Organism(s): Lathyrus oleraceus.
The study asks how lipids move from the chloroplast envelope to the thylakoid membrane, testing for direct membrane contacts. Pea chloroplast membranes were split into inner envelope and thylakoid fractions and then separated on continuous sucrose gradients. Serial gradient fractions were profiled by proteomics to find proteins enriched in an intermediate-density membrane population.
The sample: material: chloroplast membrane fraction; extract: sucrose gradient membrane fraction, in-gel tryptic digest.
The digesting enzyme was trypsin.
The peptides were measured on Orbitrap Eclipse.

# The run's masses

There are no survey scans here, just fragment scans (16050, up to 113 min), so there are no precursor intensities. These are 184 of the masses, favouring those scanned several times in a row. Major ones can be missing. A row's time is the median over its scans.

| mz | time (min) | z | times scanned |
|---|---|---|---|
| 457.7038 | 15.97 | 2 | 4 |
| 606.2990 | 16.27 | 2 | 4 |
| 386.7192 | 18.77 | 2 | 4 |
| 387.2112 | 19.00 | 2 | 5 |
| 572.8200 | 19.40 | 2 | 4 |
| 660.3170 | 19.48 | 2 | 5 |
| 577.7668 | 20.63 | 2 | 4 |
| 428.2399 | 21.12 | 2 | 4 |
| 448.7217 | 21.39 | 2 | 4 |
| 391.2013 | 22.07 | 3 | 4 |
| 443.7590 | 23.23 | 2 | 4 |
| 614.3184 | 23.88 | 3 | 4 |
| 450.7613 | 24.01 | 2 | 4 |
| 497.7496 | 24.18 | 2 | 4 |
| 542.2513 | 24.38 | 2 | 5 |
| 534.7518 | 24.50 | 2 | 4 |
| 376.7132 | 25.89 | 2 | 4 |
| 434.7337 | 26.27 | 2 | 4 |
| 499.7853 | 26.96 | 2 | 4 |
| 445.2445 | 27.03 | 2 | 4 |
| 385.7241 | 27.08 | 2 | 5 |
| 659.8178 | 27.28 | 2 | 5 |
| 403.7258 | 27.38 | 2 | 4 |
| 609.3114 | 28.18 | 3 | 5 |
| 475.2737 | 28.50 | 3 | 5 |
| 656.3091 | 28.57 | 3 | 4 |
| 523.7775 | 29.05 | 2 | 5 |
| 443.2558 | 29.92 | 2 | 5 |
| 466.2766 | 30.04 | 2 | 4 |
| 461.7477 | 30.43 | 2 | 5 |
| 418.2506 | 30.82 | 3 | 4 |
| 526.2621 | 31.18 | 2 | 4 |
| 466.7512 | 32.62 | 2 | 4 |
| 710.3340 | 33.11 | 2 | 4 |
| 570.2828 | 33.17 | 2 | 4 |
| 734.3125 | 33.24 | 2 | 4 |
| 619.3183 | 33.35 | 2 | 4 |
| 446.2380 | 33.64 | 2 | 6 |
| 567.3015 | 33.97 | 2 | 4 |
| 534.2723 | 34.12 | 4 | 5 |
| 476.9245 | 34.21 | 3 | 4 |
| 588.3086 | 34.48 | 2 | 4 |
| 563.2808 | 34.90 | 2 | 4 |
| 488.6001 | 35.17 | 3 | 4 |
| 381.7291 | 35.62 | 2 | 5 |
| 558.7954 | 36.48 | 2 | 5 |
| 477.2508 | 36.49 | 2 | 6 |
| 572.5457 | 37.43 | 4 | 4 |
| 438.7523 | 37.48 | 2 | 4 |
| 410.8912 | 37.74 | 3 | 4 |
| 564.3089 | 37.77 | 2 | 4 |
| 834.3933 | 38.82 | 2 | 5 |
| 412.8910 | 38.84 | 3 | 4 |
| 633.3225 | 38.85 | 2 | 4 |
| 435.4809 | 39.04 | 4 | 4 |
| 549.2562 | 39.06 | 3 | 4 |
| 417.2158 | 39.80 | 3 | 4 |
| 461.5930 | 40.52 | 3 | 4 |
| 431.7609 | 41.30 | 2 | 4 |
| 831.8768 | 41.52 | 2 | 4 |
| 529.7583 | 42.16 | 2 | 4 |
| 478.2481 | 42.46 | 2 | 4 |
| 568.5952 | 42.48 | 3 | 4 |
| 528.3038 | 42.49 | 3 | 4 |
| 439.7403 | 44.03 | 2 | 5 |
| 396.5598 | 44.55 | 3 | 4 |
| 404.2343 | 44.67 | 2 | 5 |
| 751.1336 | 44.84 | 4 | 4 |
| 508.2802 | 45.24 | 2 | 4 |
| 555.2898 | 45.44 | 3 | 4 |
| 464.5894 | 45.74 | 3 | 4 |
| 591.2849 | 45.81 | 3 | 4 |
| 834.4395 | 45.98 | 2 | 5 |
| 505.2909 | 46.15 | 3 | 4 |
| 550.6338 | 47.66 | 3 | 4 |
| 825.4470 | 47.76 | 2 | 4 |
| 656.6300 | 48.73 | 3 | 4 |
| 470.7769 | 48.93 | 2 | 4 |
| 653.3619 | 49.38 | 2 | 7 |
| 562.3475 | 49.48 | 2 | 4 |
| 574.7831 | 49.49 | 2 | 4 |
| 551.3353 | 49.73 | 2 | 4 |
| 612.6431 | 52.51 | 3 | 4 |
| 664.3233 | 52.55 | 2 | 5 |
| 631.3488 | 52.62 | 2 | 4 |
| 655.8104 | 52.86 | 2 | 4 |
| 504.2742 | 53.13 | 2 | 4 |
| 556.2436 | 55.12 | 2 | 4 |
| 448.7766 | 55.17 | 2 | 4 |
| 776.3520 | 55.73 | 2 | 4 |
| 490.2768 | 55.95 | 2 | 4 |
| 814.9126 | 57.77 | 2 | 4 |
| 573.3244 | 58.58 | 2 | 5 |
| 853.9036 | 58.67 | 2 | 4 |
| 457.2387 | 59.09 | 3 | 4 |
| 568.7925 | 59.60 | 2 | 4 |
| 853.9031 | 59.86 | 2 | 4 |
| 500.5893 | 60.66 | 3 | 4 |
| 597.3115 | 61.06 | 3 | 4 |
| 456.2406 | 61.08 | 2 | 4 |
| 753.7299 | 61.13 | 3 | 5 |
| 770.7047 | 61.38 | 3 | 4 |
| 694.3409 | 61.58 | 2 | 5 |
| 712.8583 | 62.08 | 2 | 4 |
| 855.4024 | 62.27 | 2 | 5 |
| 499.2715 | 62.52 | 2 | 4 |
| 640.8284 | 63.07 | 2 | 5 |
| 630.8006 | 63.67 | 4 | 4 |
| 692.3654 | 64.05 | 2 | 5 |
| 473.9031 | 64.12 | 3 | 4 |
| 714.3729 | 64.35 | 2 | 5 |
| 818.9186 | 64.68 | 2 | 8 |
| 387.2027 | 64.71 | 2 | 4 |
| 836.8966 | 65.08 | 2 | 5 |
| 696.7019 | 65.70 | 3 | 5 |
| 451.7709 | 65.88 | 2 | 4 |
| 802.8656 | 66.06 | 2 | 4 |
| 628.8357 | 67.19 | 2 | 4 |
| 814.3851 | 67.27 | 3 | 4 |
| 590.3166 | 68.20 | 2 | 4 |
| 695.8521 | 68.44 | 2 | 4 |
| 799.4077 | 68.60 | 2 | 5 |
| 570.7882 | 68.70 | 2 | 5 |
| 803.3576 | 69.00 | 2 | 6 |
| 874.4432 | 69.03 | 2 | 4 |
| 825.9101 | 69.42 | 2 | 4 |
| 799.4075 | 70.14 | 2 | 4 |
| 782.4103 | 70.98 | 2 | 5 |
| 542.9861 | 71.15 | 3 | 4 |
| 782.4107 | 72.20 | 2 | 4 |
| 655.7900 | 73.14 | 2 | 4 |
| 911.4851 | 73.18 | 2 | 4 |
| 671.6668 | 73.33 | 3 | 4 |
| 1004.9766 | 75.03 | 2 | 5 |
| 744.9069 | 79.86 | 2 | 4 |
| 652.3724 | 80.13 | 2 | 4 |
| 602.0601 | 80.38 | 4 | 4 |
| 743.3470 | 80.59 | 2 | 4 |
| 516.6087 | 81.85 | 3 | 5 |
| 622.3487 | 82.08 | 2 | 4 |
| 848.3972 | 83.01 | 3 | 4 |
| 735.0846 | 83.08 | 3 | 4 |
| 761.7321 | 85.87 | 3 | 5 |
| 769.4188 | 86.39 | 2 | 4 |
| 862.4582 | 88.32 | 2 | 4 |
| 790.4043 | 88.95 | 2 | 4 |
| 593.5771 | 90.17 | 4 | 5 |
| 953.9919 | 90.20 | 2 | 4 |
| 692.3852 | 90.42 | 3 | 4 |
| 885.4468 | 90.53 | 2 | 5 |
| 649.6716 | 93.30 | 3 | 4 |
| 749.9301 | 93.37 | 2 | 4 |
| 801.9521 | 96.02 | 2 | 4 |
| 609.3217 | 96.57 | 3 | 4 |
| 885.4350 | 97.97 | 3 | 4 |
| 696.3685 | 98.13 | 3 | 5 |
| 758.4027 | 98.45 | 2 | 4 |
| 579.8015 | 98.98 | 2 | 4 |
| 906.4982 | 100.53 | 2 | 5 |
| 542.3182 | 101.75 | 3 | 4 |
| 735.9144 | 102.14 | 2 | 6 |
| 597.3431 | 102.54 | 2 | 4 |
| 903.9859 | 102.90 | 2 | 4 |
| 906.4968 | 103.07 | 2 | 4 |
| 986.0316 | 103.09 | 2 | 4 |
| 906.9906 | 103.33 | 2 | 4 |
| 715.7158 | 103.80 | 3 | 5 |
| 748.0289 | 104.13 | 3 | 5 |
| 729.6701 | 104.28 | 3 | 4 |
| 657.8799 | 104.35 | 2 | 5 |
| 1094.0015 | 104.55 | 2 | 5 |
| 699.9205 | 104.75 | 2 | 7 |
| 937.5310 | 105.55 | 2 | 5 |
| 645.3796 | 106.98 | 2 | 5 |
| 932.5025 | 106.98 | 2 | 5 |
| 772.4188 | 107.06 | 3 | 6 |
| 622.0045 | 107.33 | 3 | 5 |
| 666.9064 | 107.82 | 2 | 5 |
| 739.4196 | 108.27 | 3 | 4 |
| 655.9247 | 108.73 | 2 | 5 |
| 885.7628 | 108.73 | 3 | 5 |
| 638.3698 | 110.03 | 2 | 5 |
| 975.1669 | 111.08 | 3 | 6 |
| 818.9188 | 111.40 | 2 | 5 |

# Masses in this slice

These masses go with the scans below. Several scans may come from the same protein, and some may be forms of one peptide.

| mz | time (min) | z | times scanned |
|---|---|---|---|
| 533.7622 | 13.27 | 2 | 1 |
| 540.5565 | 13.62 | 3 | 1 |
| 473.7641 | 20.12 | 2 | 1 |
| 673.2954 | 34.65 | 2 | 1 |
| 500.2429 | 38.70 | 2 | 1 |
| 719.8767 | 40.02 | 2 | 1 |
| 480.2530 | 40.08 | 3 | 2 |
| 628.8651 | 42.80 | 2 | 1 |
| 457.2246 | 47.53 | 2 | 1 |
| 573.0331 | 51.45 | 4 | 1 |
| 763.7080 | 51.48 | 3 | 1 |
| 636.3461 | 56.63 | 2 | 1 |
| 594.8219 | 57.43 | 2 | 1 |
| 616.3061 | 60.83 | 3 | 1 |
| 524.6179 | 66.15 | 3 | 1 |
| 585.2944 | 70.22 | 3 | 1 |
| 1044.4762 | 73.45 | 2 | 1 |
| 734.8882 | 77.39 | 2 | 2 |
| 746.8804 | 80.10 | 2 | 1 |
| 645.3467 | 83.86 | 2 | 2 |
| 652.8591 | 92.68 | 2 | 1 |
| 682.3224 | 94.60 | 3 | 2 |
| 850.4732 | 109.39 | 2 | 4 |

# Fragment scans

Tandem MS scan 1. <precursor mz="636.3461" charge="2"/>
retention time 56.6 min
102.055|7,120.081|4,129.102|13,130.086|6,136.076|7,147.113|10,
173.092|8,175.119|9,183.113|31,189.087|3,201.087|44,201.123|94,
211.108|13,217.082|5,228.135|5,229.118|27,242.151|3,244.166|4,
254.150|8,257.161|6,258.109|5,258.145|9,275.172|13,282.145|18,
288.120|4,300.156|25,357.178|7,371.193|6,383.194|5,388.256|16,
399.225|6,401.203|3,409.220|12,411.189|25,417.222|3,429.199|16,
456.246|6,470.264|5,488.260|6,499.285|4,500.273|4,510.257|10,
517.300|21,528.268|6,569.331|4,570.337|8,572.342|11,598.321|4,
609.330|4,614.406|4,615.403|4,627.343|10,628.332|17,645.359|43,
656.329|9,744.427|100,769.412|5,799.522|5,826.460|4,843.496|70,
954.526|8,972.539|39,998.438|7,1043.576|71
Proposed sequence: EVAEVVQELQK, 99%
Source protein: Plastid-lipid-associated protein 8 (KIW84_060874, A0A9D4W436)
What each peak is: 744.427 y6, 201.123 a2, 1043.576 y9, 843.496 y7, 201.087 int(AE), 645.359 y5, 972.539 y8, 229.118 b2, 300.156 b3, 411.189 b4-H2O, 517.300 y4, 282.145 b3-H2O, 628.332 y5-NH3, 429.199 b4, 388.256 y3, 129.102 y1-H2O, 211.108 b2-H2O, 275.172 y2, 147.113 y1, 510.257 b5-H2O, 258.145 y2-NH3, 173.092 int(AE-CO), 954.526 y8-H2O, 357.178 int(VQE), 102.055 a1, 456.246 int(EVVQ), 371.193 int(QEL), 528.268 b5, 130.086 y1-NH3, 399.225 int(VAEV), 257.161 y2-H2O, 470.264 int(VQEL), 258.109 int(QE), 228.135 int(VQ), 500.273 y4-NH3, 499.285 y4-H2O, 609.330 b6-H2O, 401.203 a4, 242.151 int(LQ)

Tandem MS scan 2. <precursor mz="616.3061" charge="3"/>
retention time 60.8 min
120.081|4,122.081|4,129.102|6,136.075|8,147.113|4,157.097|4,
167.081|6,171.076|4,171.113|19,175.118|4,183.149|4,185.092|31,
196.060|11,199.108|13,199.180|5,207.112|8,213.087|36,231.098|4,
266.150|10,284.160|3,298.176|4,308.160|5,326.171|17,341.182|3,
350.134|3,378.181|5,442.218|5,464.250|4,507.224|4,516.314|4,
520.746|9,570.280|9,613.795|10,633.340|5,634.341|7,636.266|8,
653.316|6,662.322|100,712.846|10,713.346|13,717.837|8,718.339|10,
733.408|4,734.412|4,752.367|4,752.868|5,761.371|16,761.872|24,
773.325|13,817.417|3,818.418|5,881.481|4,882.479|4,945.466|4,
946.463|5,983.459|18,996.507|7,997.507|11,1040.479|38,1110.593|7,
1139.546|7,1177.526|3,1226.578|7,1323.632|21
Proposed sequence: DPIPTPSVGPLHEEC[Carbamidomethyl]AK, 99%
Source protein: Protein TRIGALACTOSYLDIACYLGLYCEROL 2 (KIW84_020685, A0A9D5B2Y1)
What each peak is: 662.322 y12(2+), 1040.479 y9, 213.087 b2, 185.092 a2, 761.872 y14(2+) iso1, 1323.632 y12, 171.113 int(PT-CO), 983.459 y8, 326.171 b3, 761.371 y14(2+), 199.108 int(PT), 713.346 y13(2+) iso1, 773.325 y6, 613.795 y11(2+), 712.846 y13(2+), 266.150 int(PSV-H2O), 570.280 y10(2+), 520.746 y9(2+), 636.266 y5, 1139.546 y10, 1226.578 y11, 129.102 y1-H2O, 653.316 y12-H2O(2+), 752.868 y14-H2O(2+) iso1, 378.181 y3, 308.160 b3-H2O, 507.224 y4, 298.176 a3, 752.367 y14-H2O(2+), 157.097 int(VG), 147.113 y1, 284.160 int(PSV), 341.182 int(PSVG)

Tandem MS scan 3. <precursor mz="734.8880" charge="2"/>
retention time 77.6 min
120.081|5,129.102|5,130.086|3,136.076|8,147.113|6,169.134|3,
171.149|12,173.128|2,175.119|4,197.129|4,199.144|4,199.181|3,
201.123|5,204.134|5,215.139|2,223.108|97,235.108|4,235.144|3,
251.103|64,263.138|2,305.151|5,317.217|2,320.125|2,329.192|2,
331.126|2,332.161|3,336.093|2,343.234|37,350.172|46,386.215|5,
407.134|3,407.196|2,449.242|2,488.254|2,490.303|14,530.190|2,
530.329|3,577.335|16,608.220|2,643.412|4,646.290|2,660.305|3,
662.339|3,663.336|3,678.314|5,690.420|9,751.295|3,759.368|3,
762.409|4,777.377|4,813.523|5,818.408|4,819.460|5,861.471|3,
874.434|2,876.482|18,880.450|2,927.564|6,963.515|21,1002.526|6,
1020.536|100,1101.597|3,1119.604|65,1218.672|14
Proposed sequence: SYVVGSGEISFPVK, 99%
Source protein: Outer envelope protein 80 (KIW84_057916, A0A9D4X4X6)
What each peak is: 1020.536 y10, 223.108 a2, 1119.604 y11, 251.103 b2, 350.172 b3, 343.234 y3, 963.515 y9, 876.482 y8, 577.335 y5, 490.303 y4, 1218.672 y12, 171.149 int(VV-CO), 690.420 y6, 136.076 Imm-Y, 1002.526 y10-H2O, 147.113 y1, 120.081 Imm-F, 819.460 y7, 129.102 y1-H2O, 201.123 int(IS), 235.108 int(SF), 197.129 int(PV), 199.144 int(VV), 130.086 y1-NH3, 332.161 b3-H2O, 1101.597 y11-H2O, 169.134 int(PV-CO), 235.144 int(YV-CO), 449.242 b4, 488.254 b5-H2O, 263.138 int(YV), 874.434 b9-H2O, 173.128 int(IS-CO), 331.126 int(GSGE)

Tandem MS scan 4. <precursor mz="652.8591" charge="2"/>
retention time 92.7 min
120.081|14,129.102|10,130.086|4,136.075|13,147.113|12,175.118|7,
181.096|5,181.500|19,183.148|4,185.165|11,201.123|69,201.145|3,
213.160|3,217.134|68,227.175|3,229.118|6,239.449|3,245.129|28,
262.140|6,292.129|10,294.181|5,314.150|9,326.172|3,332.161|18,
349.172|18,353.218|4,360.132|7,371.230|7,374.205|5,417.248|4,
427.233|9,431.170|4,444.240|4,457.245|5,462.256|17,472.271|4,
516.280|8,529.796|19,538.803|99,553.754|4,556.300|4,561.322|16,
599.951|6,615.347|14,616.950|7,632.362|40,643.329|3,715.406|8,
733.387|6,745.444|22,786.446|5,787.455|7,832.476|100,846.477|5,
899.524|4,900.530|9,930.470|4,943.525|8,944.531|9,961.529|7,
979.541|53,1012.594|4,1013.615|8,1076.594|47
Proposed sequence: DIPFSIAVISDK, 99%
Source protein: RCK N-terminal domain-containing protein (KIW84_063574, A0A9D4W978)
What each peak is: 832.476 y8, 538.803 y10(2+), 201.123 a2, 217.134 int(PF-CO), 979.541 y9, 1076.594 y10, 632.362 y6, 245.129 int(PF), 745.444 y7, 529.796 y10-H2O(2+), 349.172 y3, 332.161 int(PFS), 462.256 y4, 561.322 y5, 120.081 Imm-F, 615.347 int(PFSIAV), 147.113 y1, 129.102 y1-H2O, 314.150 int(PFS-H2O), 516.280 int(PFSIA), 371.230 int(SIAV), 961.529 y9-H2O, 229.118 b2, 262.140 y2, 130.086 y1-NH3, 326.172 b3
Likely also present: LVC[Carbamidomethyl]AQAANANPLYLYFK, 3+, precursor 652.67. Ions: 213.160 b2, 294.181 y2, 457.245 y3, 733.387 y5, 846.477 y6, 943.525 y7

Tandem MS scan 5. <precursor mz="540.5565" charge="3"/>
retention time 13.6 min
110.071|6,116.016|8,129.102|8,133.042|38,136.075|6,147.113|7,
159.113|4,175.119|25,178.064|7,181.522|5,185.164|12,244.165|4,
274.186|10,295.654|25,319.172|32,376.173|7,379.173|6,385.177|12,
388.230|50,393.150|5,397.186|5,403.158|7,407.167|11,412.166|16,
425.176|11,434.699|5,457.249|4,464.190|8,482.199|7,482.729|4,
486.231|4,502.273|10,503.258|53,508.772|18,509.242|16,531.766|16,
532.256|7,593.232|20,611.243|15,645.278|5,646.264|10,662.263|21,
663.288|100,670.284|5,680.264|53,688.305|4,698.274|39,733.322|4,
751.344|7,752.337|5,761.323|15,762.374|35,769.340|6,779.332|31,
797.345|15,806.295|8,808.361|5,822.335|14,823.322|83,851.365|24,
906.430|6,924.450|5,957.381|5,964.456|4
Proposed sequence: unidentified
Some peaks fit a peptide that may have been co-isolated: ESAHGESVC[Carbamidomethyl]C[Carbamidomethyl]NNVR, 3+, precursor 540.23. Ions: 175.119 y1, 274.186 y2, 388.230 y3, 425.176 b4, 482.199 b5, 502.273 y4, 611.243 b6, 698.274 b7, 797.345 b8, 822.335 y6

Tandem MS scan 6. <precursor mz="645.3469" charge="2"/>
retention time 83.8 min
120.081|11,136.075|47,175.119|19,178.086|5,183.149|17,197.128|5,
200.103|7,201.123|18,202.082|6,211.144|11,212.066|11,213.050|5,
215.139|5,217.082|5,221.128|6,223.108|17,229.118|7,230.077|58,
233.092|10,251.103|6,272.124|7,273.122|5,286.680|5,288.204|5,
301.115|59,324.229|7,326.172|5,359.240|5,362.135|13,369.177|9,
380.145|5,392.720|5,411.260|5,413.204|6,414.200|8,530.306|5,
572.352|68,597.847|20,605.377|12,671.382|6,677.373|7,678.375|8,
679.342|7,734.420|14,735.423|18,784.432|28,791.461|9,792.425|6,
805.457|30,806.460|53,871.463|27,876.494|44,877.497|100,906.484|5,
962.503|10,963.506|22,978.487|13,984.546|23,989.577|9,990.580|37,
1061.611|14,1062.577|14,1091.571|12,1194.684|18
Proposed sequence: DNALAAEFVAIR, 99%
Source protein: Uncharacterized protein (KIW84_050406, A0A9D5AC14)
What each peak is: 301.115 b3, 230.077 b2, 876.494 y8, 805.457 y7, 175.119 y1, 734.420 y6, 605.377 y5, 212.066 b2-H2O, 120.081 Imm-F, 989.577 y9, 414.200 b4, 272.124 int(AAE), 202.082 a2, 288.204 y2, 213.050 b2-NH3, 359.240 y3, 273.122 a3
Likely also present: YSEITFPILSPDPATKR, 3+, precursor 645.68. Ions: 251.103 b2, 380.145 b3, 572.352 y5, 784.432 y7, 871.463 y8, 984.546 y9, 1194.684 y11

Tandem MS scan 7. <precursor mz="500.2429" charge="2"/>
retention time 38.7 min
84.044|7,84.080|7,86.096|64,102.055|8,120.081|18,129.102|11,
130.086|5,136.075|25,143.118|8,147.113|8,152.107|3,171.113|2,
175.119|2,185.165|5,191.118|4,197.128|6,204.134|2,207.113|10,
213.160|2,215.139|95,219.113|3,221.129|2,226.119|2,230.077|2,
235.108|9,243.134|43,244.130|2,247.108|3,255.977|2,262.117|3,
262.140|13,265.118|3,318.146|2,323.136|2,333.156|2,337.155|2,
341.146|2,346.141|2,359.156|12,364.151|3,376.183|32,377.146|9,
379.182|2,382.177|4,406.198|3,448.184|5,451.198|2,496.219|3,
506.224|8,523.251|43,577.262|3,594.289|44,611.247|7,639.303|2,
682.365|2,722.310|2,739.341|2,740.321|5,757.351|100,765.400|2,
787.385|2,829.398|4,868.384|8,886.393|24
Proposed sequence: LEYAFNDK, 99%
Source protein: Outer envelope protein 80 (KIW84_057916, A0A9D4X4X6)
What each peak is: 757.351 y6, 215.139 a2, 86.096 Imm-L/I, 594.289 y5, 523.251 y4, 243.134 b2, 376.183 y3, 136.075 Imm-Y, 886.393 y7, 120.081 Imm-F, 262.140 y2, 359.156 y3-NH3, 129.102 y1-H2O, 207.113 int(YA-CO), 377.146 int(FND), 235.108 int(YA), 868.384 y7-H2O, 102.055 Imm-E, 506.224 y4-NH3, 147.113 y1, 84.080 Imm-K-NH3, 84.044 Imm-E-H2O, 740.321 y6-NH3, 448.184 int(AFND), 130.086 y1-NH3, 191.118 int(AF-CO), 382.177 int(YAF), 577.262 y5-NH3, 496.219 int(YAFN), 406.198 b3, 364.151 int(EYA), 219.113 int(AF), 262.117 int(FN), 333.156 int(AFN), 244.130 y2-H2O, 230.077 int(ND), 739.341 y6-H2O, 346.141 int(EYA-H2O), 379.182 y6(2+)

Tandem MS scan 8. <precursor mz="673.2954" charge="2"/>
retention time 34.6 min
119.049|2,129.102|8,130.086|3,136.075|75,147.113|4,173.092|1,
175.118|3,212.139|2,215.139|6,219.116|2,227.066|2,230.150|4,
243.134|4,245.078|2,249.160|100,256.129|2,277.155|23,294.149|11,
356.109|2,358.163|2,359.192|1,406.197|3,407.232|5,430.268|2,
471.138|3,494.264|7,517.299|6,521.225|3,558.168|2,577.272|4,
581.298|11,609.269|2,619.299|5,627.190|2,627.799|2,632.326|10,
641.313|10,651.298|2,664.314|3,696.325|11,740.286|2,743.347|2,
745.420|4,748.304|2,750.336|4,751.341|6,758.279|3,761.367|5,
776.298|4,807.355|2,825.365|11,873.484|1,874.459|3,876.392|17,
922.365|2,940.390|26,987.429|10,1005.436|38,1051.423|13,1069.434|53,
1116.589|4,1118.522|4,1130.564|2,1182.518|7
Proposed sequence: YLEDEDSSLM[Oxidation]K, 99%
Source protein: Uncharacterized protein (KIW84_032378, A0A9D5AWI5)
What each peak is: 249.160 a2, 136.075 Imm-Y, 1069.434 y9, 1005.436 y9-CH4SO, 940.390 y8, 277.155 b2, 876.392 y8-CH4SO, 1051.423 y9-H2O, 581.298 y5, 294.149 y2, 825.365 y7, 696.325 y6, 632.326 y6-CH4SO, 129.102 y1-H2O, 1182.518 y10, 494.264 y4, 215.139 int(LE-CO), 517.299 y5-CH4SO, 407.232 y3, 761.367 y7-CH4SO, 230.150 y2-CH4SO, 243.134 int(LE), 147.113 y1, 1118.522 y10-CH4SO, 521.225 b4, 406.197 b3, 130.086 y1-NH3, 807.355 y7-H2O, 430.268 y4-CH4SO, 358.163 int(LED), 227.066 int(ED-H2O), 245.078 int(ED)

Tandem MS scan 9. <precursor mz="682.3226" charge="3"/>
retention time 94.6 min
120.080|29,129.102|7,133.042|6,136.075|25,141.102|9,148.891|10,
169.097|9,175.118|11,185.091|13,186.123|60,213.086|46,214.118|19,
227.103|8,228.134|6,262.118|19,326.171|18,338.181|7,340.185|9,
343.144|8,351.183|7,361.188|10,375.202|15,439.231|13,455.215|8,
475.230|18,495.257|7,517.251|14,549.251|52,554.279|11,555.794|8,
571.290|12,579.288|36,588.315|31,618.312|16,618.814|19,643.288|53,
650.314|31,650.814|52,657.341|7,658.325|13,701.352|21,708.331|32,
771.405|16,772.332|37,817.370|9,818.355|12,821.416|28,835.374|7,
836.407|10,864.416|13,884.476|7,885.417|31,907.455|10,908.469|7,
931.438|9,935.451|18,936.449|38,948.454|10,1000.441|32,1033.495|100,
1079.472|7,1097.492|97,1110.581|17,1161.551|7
Proposed sequence: NVFNLC[Carbamidomethyl]SLPDLEGM[Oxidation]TYR, 99%
Source protein: RCK N-terminal domain-containing protein (KIW84_063574, A0A9D4W978)
What each peak is: 1033.495 y9-CH4SO, 1097.492 y9, 186.123 a2, 643.288 y5, 549.251 y9(2+), 213.086 int(PD), 936.449 y8-CH4SO, 772.332 y6, 579.288 y5-CH4SO, 1000.441 y8, 708.331 y6-CH4SO, 885.417 y7, 588.315 b5, 120.080 Imm-F, 821.416 y7-CH4SO, 136.075 Imm-Y, 214.118 b2, 262.118 int(FN), 326.171 int(LPD), 475.230 b4, 375.202 int(FNL), 517.251 y9-CH4SO(2+), 185.091 int(PD-CO), 439.231 y3, 571.290 b5-NH3, 818.355 b7-NH3, 175.118 y1, 948.454 b8, 361.188 b3, 931.438 b8-NH3, 817.370 b7-H2O, 455.215 int(PDLE), 1079.472 y9-H2O, 835.374 b7, 338.181 y2, 228.134 int(NL), 133.042 Imm-C(cam)

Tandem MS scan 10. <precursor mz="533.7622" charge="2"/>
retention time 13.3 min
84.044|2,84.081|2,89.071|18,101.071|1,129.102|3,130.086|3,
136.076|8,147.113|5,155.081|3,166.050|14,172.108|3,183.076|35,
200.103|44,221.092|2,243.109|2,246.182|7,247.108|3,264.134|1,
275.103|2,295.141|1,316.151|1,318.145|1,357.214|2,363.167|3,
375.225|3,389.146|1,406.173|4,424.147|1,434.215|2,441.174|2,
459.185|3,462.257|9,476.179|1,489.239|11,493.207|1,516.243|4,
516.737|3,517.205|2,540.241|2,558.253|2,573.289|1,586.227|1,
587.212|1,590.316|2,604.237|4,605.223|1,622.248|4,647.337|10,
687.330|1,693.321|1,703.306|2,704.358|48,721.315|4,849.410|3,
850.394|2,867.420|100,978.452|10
Proposed sequence: AQYGGQSEVK, 99%
Source protein: Plastid-lipid-associated protein 8 (KIW84_060874, A0A9D4W436)
What each peak is: 867.420 y8, 704.358 y7, 200.103 b2, 183.076 b2-NH3, 489.239 y9-H2O(2+), 647.337 y6, 978.452 y9-NH3, 462.257 y4, 136.076 Imm-Y, 246.182 y2, 147.113 y1, 406.173 int(QYGG), 849.410 y8-H2O, 363.167 b3, 129.102 y1-H2O, 375.225 y3, 172.108 a2, 130.086 y1-NH3, 434.215 y8(2+), 84.044 Imm-E-H2O, 590.316 y5, 357.214 y3-H2O, 84.081 Imm-K-NH3, 243.109 int(GGQ), 221.092 int(YG), 850.394 y8-NH3, 101.071 Imm-Q, 316.151 int(SEV), 687.330 y7-NH3, 573.289 y5-NH3

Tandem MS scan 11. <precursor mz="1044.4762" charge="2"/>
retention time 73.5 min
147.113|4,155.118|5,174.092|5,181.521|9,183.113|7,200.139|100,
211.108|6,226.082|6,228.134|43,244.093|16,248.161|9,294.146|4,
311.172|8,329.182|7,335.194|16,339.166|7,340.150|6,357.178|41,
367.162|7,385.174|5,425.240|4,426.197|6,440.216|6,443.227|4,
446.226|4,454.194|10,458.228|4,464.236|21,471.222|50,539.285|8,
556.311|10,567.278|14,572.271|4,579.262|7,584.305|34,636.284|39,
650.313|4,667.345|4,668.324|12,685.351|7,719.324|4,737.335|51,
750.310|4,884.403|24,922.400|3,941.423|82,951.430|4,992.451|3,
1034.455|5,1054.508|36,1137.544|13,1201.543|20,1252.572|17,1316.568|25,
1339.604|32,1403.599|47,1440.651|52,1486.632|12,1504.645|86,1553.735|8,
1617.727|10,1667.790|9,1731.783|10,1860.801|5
Proposed sequence: NIENITSDM[Oxidation]LGFTGDESTK, 99%
Source protein: Protein TRIGALACTOSYLDIACYLGLYCEROL 2 (KIW84_020685, A0A9D5B2Y1)
What each peak is: 200.139 a2, 1504.645 y14, 941.423 y9, 1440.651 y14-CH4SO, 737.335 y7, 471.222 b4, 1403.599 y13, 228.134 b2, 357.178 b3, 636.284 y6, 1054.508 y10, 584.305 b5, 1339.604 y13-CH4SO, 1316.568 y12, 884.403 y8, 464.236 y4, 1201.543 y11, 1252.572 y12-CH4SO, 335.194 y3, 244.093 int(EN), 567.278 b5-NH3, 1137.544 y11-CH4SO, 1486.632 y14-H2O, 668.324 b6-NH3, 556.311 a5, 454.194 b4-NH3, 1731.783 y16, 1617.727 y15, 248.161 y2, 1667.790 y16-CH4SO, 1553.735 y15-CH4SO, 329.182 a3, 339.166 b3-H2O, 579.262 y5, 685.351 b6, 226.082 int(EN-H2O), 340.150 b3-NH3, 211.108 b2-NH3, 1034.455 b9, 1860.801 y17, 667.345 b6-H2O, 443.227 a4, 446.226 y4-H2O, 458.228 int(ENIT), 147.113 y1, 719.324 y7-H2O, 922.400 y17-NH3(2+)

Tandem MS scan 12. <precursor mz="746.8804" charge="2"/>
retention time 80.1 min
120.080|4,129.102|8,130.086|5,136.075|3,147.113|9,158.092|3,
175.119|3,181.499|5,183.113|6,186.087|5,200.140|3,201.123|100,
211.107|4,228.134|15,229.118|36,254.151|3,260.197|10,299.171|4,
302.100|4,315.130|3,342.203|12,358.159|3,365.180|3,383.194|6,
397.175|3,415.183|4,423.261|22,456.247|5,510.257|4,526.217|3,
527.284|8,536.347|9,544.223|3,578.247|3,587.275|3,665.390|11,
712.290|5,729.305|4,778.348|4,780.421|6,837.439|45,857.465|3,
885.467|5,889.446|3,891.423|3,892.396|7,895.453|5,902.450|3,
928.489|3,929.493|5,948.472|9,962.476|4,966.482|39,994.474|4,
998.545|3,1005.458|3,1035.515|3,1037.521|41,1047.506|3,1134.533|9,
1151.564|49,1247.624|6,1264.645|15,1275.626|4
Proposed sequence: DILNAEGDEIYLK, 99%
Source protein: RCK N-terminal domain-containing protein (KIW84_063574, A0A9D4W978)
What each peak is: 201.123 a2, 1151.564 y10, 837.439 y7, 1037.521 y9, 966.482 y8, 229.118 b2, 423.261 y3, 1264.645 y11, 228.134 int(LN), 342.203 b3, 665.390 y5, 260.197 y2, 147.113 y1, 536.347 y4, 948.472 y8-H2O, 1134.533 y10-NH3, 129.102 y1-H2O, 527.284 b5, 1247.624 y11-NH3, 780.421 y6, 456.247 b4, 186.087 int(NA), 130.086 y1-NH3, 299.171 int(LNA), 510.257 b5-NH3, 415.183 int(GDEI), 302.100 int(EGD), 211.107 b2-H2O, 200.140 int(LN-CO), 315.130 int(NAE), 136.075 Imm-Y, 158.092 int(NA-CO)

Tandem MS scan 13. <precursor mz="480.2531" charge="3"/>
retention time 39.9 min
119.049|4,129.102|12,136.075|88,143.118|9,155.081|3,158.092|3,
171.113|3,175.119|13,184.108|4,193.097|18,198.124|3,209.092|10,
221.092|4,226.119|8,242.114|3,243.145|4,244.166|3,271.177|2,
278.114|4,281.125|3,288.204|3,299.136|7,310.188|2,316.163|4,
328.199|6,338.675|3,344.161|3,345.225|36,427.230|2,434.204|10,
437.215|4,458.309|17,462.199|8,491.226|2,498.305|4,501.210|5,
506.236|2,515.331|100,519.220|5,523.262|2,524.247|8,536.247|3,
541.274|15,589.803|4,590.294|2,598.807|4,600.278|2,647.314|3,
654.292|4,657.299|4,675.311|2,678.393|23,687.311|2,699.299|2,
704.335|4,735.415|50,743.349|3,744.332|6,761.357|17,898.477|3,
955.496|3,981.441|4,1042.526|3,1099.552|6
Proposed sequence: NKPGSGYGYGLGIR, 95%
Source protein: Outer envelope protein 80 (KIW84_057916, A0A9D4X4X6)
What each peak is: 515.331 y5, 136.075 Imm-Y, 735.415 y7, 345.225 y3, 678.393 y6, 193.097 int(GY-CO), 458.309 y4, 761.357 b8, 541.274 b6, 175.119 y1, 143.118 int(GL-CO), 524.247 b6-NH3, 462.199 int(PGSGY), 226.119 b2-NH3, 299.136 int(PGSG), 744.332 b8-NH3, 1099.552 y11, 328.199 y3-NH3, 519.220 int(PGSGYG), 589.803 y12-H2O(2+), 498.305 y5-NH3, 221.092 int(GY), 704.335 b7, 243.145 b2, 278.114 int(GYG), 981.441 b10, 598.807 y12(2+), 242.114 int(PGS), 898.477 y8, 158.092 y1-NH3, 171.113 int(GL), 1042.526 y10, 155.081 int(PG), 288.204 y2, 955.496 y9, 743.349 b8-H2O, 344.161 b7-NH3(2+), 590.294 y12-NH3(2+), 687.311 b7-NH3, 523.262 b6-H2O, 491.226 b10(2+), 271.177 y2-NH3

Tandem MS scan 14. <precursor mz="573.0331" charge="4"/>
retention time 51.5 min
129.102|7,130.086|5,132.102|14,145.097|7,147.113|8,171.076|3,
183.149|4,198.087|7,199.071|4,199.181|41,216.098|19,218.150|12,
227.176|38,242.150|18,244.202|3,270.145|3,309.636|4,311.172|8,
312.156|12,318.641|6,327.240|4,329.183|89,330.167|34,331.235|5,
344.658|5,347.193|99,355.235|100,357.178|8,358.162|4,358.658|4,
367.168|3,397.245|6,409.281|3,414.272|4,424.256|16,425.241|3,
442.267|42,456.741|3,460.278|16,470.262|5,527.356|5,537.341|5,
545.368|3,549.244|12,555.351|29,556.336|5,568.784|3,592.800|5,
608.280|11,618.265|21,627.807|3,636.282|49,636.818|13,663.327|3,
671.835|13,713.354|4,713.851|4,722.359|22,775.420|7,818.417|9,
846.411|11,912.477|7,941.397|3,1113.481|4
Proposed sequence: DRYNSPLTASGNTHDDTLLAK, 99%
Source protein: Outer envelope protein 80 (KIW84_057916, A0A9D4X4X6)
What each peak is: 330.167 int(DTL), 722.359 y14(2+), 618.265 b5-H2O, 216.098 int(ASG), 671.835 y13(2+), 549.244 b4, 218.150 y2, 312.156 int(DTL-H2O), 846.411 b7, 818.417 y16-H2O(2+), 147.113 y1, 129.102 y1-H2O, 198.087 int(ASG-H2O), 912.477 y8, 775.420 y7, 318.641 b5(2+), 331.235 y3, 592.800 y11(2+), 470.262 int(PLTAS), 527.356 y5-H2O, 130.086 y1-NH3, 358.162 b6-H2O(2+), 713.851 y14-NH3(2+), 309.636 b5-H2O(2+), 358.658 b6-NH3(2+), 713.354 y14-H2O(2+), 367.168 b6(2+), 663.327 y13-NH3(2+), 545.368 y5, 627.807 y12-NH3(2+), 456.741 y8(2+)

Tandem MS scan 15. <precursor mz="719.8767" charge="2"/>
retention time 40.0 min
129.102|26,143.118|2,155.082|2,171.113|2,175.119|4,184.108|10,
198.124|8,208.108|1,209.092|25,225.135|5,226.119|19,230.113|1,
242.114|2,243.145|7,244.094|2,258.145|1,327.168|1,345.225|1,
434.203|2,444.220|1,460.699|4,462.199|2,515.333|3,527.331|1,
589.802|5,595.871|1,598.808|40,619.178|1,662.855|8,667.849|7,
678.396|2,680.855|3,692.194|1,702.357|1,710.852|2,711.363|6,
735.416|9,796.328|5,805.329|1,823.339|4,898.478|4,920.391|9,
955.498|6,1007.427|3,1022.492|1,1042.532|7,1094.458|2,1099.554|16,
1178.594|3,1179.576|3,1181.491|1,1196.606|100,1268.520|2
The same neutral mass as scan 13, at another charge and at about the same time. Shared peaks include that scan's y5, y6, y7, y8, y9, y10, y11 and y12(2+).
Proposed sequence: NKPGSGYGYGLGIR, 99%
Source protein: Outer envelope protein 80 (KIW84_057916, A0A9D4X4X6)
What each peak is: 1196.606 y12, 598.808 y12(2+), 226.119 b2-NH3, 1099.554 y11, 735.416 y7, 662.855 y13(2+), 243.145 b2, 1042.532 y10, 955.498 y9, 711.363 precursor-NH3(2+), 589.802 y12-H2O(2+), 225.135 b2-H2O, 175.119 y1, 898.478 y8, 515.333 y5, 1178.594 y12-H2O, 1179.576 y12-NH3, 678.396 y6, 143.118 int(GL-CO), 155.082 int(PG), 462.199 int(PGSGY), 171.113 int(GL), 242.114 int(PGS), 345.225 y3

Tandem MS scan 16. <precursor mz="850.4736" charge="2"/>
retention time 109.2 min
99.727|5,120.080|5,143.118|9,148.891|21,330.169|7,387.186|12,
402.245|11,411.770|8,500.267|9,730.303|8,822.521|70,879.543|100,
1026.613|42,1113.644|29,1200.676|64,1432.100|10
Proposed sequence: GLTDLSSFGPPLLNLR, 90%
Source protein: Uncharacterized protein (KIW84_050406, A0A9D5AC14)
What each peak is: 879.543 y8, 822.521 y7, 1200.676 y11, 1026.613 y9, 1113.644 y10, 387.186 b4, 402.245 y3, 500.267 b5, 143.118 a2, 330.169 int(LTD), 120.080 Imm-F

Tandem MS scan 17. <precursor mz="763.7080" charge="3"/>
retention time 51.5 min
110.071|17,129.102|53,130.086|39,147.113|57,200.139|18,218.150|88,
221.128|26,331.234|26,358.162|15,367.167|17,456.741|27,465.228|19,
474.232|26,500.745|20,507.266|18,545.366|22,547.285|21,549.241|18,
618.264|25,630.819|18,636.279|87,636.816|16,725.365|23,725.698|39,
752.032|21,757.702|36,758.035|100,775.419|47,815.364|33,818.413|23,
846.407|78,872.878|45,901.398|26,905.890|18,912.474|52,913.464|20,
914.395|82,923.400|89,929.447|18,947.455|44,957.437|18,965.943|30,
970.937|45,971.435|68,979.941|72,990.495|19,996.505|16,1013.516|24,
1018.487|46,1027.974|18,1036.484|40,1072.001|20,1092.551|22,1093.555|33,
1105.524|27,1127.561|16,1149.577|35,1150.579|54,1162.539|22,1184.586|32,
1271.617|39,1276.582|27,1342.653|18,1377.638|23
The same neutral mass as scan 14, at another charge and at about the same time. The peaks in common include that scan's b7, y1, y2, y3, y5, y7, y8 and y8(2+).
Proposed sequence: DRYNSPLTASGNTHDDTLLAK, 99%
Source protein: Outer envelope protein 80 (KIW84_057916, A0A9D4X4X6)
What each peak is: 758.035 precursor-NH3(3+), 923.400 b17(2+), 218.150 y2, 636.279 b5, 914.395 b17-H2O(2+), 846.407 b7, 979.941 b18(2+), 971.435 b18-NH3(2+), 147.113 y1, 129.102 y1-H2O, 912.474 y8, 775.419 y7, 1018.487 b9, 970.937 b18-H2O(2+), 872.878 b16(2+), 947.455 b8, 1036.484 b19(2+), 130.086 y1-NH3, 725.698 y20(3+) iso1, 1271.617 y12, 757.702 precursor-H2O(3+), 815.364 b15(2+), 1184.586 y11, 1276.582 b12, 456.741 y8(2+), 1105.524 b10, 474.232 b8(2+), 331.234 y3, 618.264 b5-H2O, 1013.516 y9, 725.365 y20(3+), 818.413 y16-H2O(2+), 1377.638 b13, 545.366 y5, 1162.539 b11, 500.745 b9-H2O(2+), 1072.001 b20(2+), 990.495 a9, 465.228 b8-H2O(2+), 929.447 b8-H2O, 200.139 y2-H2O, 549.241 b4, 1027.974 b19-NH3(2+), 507.266 y9(2+), 1342.653 y13, 110.071 Imm-H, 367.167 b6(2+), 1127.561 y10, 996.505 y9-NH3, 358.162 b6-H2O(2+)

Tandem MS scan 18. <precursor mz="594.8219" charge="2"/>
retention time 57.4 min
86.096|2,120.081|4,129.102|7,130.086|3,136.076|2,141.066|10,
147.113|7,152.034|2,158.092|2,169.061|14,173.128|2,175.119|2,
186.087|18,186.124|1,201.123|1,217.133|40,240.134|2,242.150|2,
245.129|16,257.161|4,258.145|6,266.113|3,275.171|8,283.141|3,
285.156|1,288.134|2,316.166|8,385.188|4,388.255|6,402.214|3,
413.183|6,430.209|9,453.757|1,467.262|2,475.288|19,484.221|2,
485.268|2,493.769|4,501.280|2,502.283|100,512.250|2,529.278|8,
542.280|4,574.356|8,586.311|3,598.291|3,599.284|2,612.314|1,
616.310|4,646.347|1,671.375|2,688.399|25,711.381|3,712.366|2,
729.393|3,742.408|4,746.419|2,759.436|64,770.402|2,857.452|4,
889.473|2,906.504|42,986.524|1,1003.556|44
Proposed sequence: ANPFANVSLQK, 99%
Source protein: Lipoyl-binding domain-containing protein (KIW84_053832, A0A9D5ADS7)
What each peak is: 502.283 y9(2+), 759.436 y7, 1003.556 y9, 906.504 y8, 217.133 int(PF-CO), 688.399 y6, 475.288 y4, 186.087 b2, 245.129 int(PF), 169.061 b2-NH3, 430.209 b4, 574.356 y5, 316.166 int(PFA), 275.171 y2, 529.278 int(PFANV), 129.102 y1-H2O, 147.113 y1, 258.145 y2-NH3, 388.255 y3, 413.183 b4-NH3, 493.769 y9-NH3(2+), 616.310 int(PFANVS), 257.161 y2-H2O, 120.081 Imm-F, 742.408 y7-NH3, 130.086 y1-NH3, 266.113 b3-NH3, 402.214 a4, 586.311 precursor-NH3(2+), 283.141 b3, 671.375 y6-NH3, 173.128 int(SL-CO), 86.096 Imm-L/I, 158.092 a2, 889.473 y8-NH3, 242.150 int(LQ), 484.221 b5-NH3, 453.757 y8(2+), 986.524 y9-NH3, 201.123 int(SL), 285.156 int(ANV)

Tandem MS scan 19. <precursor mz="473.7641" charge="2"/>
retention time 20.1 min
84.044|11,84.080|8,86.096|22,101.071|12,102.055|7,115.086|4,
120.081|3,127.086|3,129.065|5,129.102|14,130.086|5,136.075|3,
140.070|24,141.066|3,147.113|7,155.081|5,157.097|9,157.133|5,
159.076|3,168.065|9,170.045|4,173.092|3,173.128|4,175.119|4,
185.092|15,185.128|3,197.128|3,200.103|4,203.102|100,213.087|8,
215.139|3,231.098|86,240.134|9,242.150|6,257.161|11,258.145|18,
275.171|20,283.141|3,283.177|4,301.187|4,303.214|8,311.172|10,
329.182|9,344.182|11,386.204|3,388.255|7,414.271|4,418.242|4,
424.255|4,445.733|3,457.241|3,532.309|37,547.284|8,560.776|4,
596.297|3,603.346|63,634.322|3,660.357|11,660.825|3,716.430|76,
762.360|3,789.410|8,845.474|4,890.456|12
Proposed sequence: TELAGSIQK, 99%
Source protein: Malate dehydrogenase (MDH, Q5JC56)
What each peak is: 203.102 a2, 231.098 b2, 716.430 y7, 603.346 y6, 532.309 y5, 86.096 Imm-L/I, 275.171 y2, 258.145 y2-NH3, 129.102 y1-H2O, 101.071 Imm-Q, 84.044 Imm-E-H2O, 344.182 b3, 257.161 y2-H2O, 311.172 int(SIQ-H2O), 329.182 int(SIQ), 84.080 Imm-K-NH3, 213.087 b2-H2O, 147.113 y1, 388.255 y3, 102.055 Imm-E, 242.150 int(IQ), 130.086 y1-NH3, 129.065 int(AG), 157.133 int(LA-CO), 845.474 y8, 386.204 int(GSIQ), 185.128 int(LA)
Likely also present: VGAATETELEDRK, 3+, precursor 473.58. Ions: 157.097 b2, 303.214 y2, 418.242 y3, 547.284 y4, 789.410 y6, 890.456 y7

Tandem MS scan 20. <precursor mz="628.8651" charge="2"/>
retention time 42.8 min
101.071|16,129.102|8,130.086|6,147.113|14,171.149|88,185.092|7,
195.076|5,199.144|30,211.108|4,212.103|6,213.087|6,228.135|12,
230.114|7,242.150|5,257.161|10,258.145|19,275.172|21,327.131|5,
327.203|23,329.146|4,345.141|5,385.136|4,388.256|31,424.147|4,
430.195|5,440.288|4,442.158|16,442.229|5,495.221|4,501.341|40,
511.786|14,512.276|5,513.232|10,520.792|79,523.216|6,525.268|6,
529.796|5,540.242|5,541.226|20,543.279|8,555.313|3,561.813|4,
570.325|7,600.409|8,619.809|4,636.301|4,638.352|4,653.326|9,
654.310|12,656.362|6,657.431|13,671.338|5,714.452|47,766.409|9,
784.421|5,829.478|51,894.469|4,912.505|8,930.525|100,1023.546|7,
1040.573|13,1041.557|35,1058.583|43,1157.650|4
Proposed sequence: VVQTDGGVLLQK, 99%
Source protein: Plastid-lipid-associated protein 8 (KIW84_060874, A0A9D4W436)
What each peak is: 930.525 y9, 171.149 a2, 520.792 y10-H2O(2+), 829.478 y8, 714.452 y7, 1058.583 y10, 501.341 y4, 1041.557 y10-NH3, 388.256 y3, 199.144 b2, 327.203 b3, 275.172 y2, 258.145 y2-NH3, 101.071 Imm-Q, 147.113 y1, 657.431 y6, 1040.573 y10-H2O, 228.135 int(VQ), 257.161 y2-H2O, 600.409 y5, 543.279 b5, 129.102 y1-H2O, 230.114 int(QT), 570.325 y11-H2O(2+), 130.086 y1-NH3, 525.268 b5-H2O, 212.103 int(QT-H2O), 242.150 int(LQ), 529.796 y10(2+), 345.141 int(QTD), 327.131 int(QTD-H2O), 329.146 int(DGGV), 1157.650 y11

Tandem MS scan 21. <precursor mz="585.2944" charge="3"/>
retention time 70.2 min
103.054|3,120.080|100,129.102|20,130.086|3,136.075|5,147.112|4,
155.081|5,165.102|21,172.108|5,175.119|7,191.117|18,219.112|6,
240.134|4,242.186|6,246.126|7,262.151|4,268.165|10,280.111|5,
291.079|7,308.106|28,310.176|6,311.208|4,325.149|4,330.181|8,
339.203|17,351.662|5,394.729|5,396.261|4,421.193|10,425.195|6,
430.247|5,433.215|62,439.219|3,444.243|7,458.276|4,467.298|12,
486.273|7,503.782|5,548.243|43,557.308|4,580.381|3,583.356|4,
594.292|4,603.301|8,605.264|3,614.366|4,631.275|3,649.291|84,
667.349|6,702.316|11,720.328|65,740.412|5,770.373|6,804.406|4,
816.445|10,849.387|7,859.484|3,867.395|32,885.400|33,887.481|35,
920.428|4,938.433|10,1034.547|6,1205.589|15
Proposed sequence: FC[Carbamidomethyl]LKPGLAFATDGNSR, 99%
Source protein: Uncharacterized protein (KIW84_050406, A0A9D5AC14)
What each peak is: 120.080 Imm-F, 649.291 y6, 720.328 y7, 433.215 y4, 548.243 y5, 887.481 b8, 867.395 y8, 308.106 b2, 191.117 int(AF-CO), 339.203 int(PGLA), 1205.589 y12, 702.316 y7-H2O, 816.445 b7, 268.165 int(PGL), 421.193 b3, 938.433 y9, 603.301 y12(2+), 849.387 y8-H2O, 175.119 y1, 444.243 b8(2+), 486.273 int(PGLAF), 425.195 y8-H2O(2+), 242.186 int(LK), 667.349 y13(2+), 219.112 int(AF), 1034.547 b9, 351.662 y7-H2O(2+), 155.081 int(PG), 280.111 a2, 396.261 int(LKPG), 920.428 y9-H2O, 262.151 y2, 325.149 y6(2+), 557.308 int(PGLAFA), 594.292 y12-H2O(2+), 631.275 y6-H2O, 859.484 a8

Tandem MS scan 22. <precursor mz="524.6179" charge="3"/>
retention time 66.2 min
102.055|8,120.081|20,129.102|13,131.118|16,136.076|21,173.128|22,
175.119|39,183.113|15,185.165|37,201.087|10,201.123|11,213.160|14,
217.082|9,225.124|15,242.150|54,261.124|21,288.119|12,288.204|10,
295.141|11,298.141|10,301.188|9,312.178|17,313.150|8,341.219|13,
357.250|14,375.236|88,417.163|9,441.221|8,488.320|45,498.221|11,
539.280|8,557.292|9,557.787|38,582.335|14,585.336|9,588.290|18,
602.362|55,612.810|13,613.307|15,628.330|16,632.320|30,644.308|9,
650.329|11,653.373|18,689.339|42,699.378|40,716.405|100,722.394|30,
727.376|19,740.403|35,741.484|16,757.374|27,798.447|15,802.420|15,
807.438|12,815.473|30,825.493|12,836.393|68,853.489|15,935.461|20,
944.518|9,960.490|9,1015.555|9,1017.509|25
Proposed sequence: LQVSEAEVNNISIR, 99%
Source protein: Outer envelope protein 80 (KIW84_057916, A0A9D4X4X6)
What each peak is: 716.405 y6, 375.236 y3, 602.362 y5, 242.150 b2, 488.320 y4, 699.378 y6-NH3, 175.119 y1, 815.473 y7, 757.374 b7, 173.128 int(IS-CO), 628.330 b6, 798.447 y7-NH3, 183.113 int(IS-H2O), 225.124 b2-NH3, 341.219 b3, 288.119 int(SEA), 201.123 int(IS), 288.204 y2, 201.087 int(EA), 417.163 int(SEAE), 585.336 y5-NH3, 217.082 int(SE), 944.518 y8, 1015.555 y9, 557.292 b5, 102.055 Imm-E, 539.280 b5-H2O

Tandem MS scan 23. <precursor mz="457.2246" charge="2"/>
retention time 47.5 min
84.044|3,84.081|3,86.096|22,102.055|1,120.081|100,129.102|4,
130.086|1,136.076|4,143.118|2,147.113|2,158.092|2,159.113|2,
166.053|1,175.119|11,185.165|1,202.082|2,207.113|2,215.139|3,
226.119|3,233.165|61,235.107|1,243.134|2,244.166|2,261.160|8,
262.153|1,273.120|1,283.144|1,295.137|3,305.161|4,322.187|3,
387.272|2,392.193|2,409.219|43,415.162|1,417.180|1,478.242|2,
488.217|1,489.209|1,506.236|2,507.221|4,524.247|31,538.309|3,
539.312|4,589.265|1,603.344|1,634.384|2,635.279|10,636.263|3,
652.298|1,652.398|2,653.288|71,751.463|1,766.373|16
Proposed sequence: FLEN[Deamidated]SFR, 99%
Source protein: Outer envelope protein 80 (KIW84_057916, A0A9D4X4X6)
What each peak is: 120.081 Imm-F, 653.288 y5, 233.165 a2, 409.219 y3, 524.247 y4, 86.096 Imm-L/I, 766.373 y6, 175.119 y1, 635.279 y5-H2O, 261.160 b2, 507.221 y4-NH3, 305.161 y2-NH3, 636.263 y5-NH3, 322.187 y2, 84.044 Imm-E-H2O, 215.139 int(LE-CO), 158.092 y1-NH3, 506.236 y4-H2O, 392.193 y3-NH3, 207.113 int(SF-CO), 243.134 int(LE), 102.055 Imm-E, 235.107 int(SF)

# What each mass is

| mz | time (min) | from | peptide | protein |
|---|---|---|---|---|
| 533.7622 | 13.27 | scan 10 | AQYGGQSEVK | Plastid-lipid-associated protein 8 (A0A9D4W436) |
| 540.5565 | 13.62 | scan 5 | unknown | - |
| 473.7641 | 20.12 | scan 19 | TELAGSIQK | MDH |
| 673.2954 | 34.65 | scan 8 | YLEDEDSSLM[Oxidation]K | Uncharacterized protein (A0A9D5AWI5) |
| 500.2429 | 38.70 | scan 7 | LEYAFNDK | Outer envelope protein 80 (A0A9D4X4X6) |
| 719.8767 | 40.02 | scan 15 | NKPGSGYGYGLGIR | Outer envelope protein 80 (A0A9D4X4X6) |
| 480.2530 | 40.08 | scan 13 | NKPGSGYGYGLGIR | Outer envelope protein 80 (A0A9D4X4X6) |
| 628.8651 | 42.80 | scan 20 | VVQTDGGVLLQK | Plastid-lipid-associated protein 8 (A0A9D4W436) |
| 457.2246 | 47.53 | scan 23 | FLEN[Deamidated]SFR | Outer envelope protein 80 (A0A9D4X4X6) |
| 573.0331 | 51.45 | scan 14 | DRYNSPLTASGNTHDDTLLAK | Outer envelope protein 80 (A0A9D4X4X6) |
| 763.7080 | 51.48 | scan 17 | DRYNSPLTASGNTHDDTLLAK | Outer envelope protein 80 (A0A9D4X4X6) |
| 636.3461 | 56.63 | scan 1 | EVAEVVQELQK | Plastid-lipid-associated protein 8 (A0A9D4W436) |
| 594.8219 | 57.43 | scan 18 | ANPFANVSLQK | Lipoyl-binding domain-containing protein (A0A9D5ADS7) |
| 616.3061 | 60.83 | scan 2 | DPIPTPSVGPLHEEC[Carbamidomethyl]AK | Protein TRIGALACTOSYLDIACYLGLYCEROL 2 (A0A9D5B2Y1) |
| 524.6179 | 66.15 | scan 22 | LQVSEAEVNNISIR | Outer envelope protein 80 (A0A9D4X4X6) |
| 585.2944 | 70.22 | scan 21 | FC[Carbamidomethyl]LKPGLAFATDGNSR | Uncharacterized protein (A0A9D5AC14) |
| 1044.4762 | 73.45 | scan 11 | NIENITSDM[Oxidation]LGFTGDESTK | Protein TRIGALACTOSYLDIACYLGLYCEROL 2 (A0A9D5B2Y1) |
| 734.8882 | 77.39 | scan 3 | SYVVGSGEISFPVK | Outer envelope protein 80 (A0A9D4X4X6) |
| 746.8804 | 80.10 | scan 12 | DILNAEGDEIYLK | RCK N-terminal domain-containing protein (A0A9D4W978) |
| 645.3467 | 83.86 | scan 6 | DNALAAEFVAIR | Uncharacterized protein (A0A9D5AC14) |
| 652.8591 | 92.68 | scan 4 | DIPFSIAVISDK | RCK N-terminal domain-containing protein (A0A9D4W978) |
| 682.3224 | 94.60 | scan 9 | NVFNLC[Carbamidomethyl]SLPDLEGM[Oxidation]TYR | RCK N-terminal domain-containing protein (A0A9D4W978) |
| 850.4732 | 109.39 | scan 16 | GLTDLSSFGPPLLNLR | Uncharacterized protein (A0A9D5AC14) |

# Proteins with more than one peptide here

- Scans 1, 10 and 20: 3 peptides of Plastid-lipid-associated protein 8 (KIW84_060874, A0A9D4W436). These scans cover residues 67-78, 83-93 and 194-203 of its 229 residues.
- Scans 2 and 11: 2 peptides of Protein TRIGALACTOSYLDIACYLGLYCEROL 2 (KIW84_020685, A0A9D5B2Y1). These scans cover residues 206-222 and 350-368 of its 387 residues.
- Scans 3, 7, 13, 14, 15, 17, 22 and 23: 6 peptides of Outer envelope protein 80 (KIW84_057916, A0A9D4X4X6). These scans cover residues 227-233, 278-291, 503-523, 614-627, 657-670 and 680-687 of its 700 residues.
- Scans 4, 9 and 12: 3 peptides of RCK N-terminal domain-containing protein (KIW84_063574, A0A9D4W978). These scans cover residues 467-483, 674-685 and 768-780 of its 850 residues.
- Scans 6, 16 and 21: 3 peptides of Uncharacterized protein (KIW84_050406, A0A9D5AC14). These scans cover residues 121-132, 188-203 and 382-397 of its 409 residues.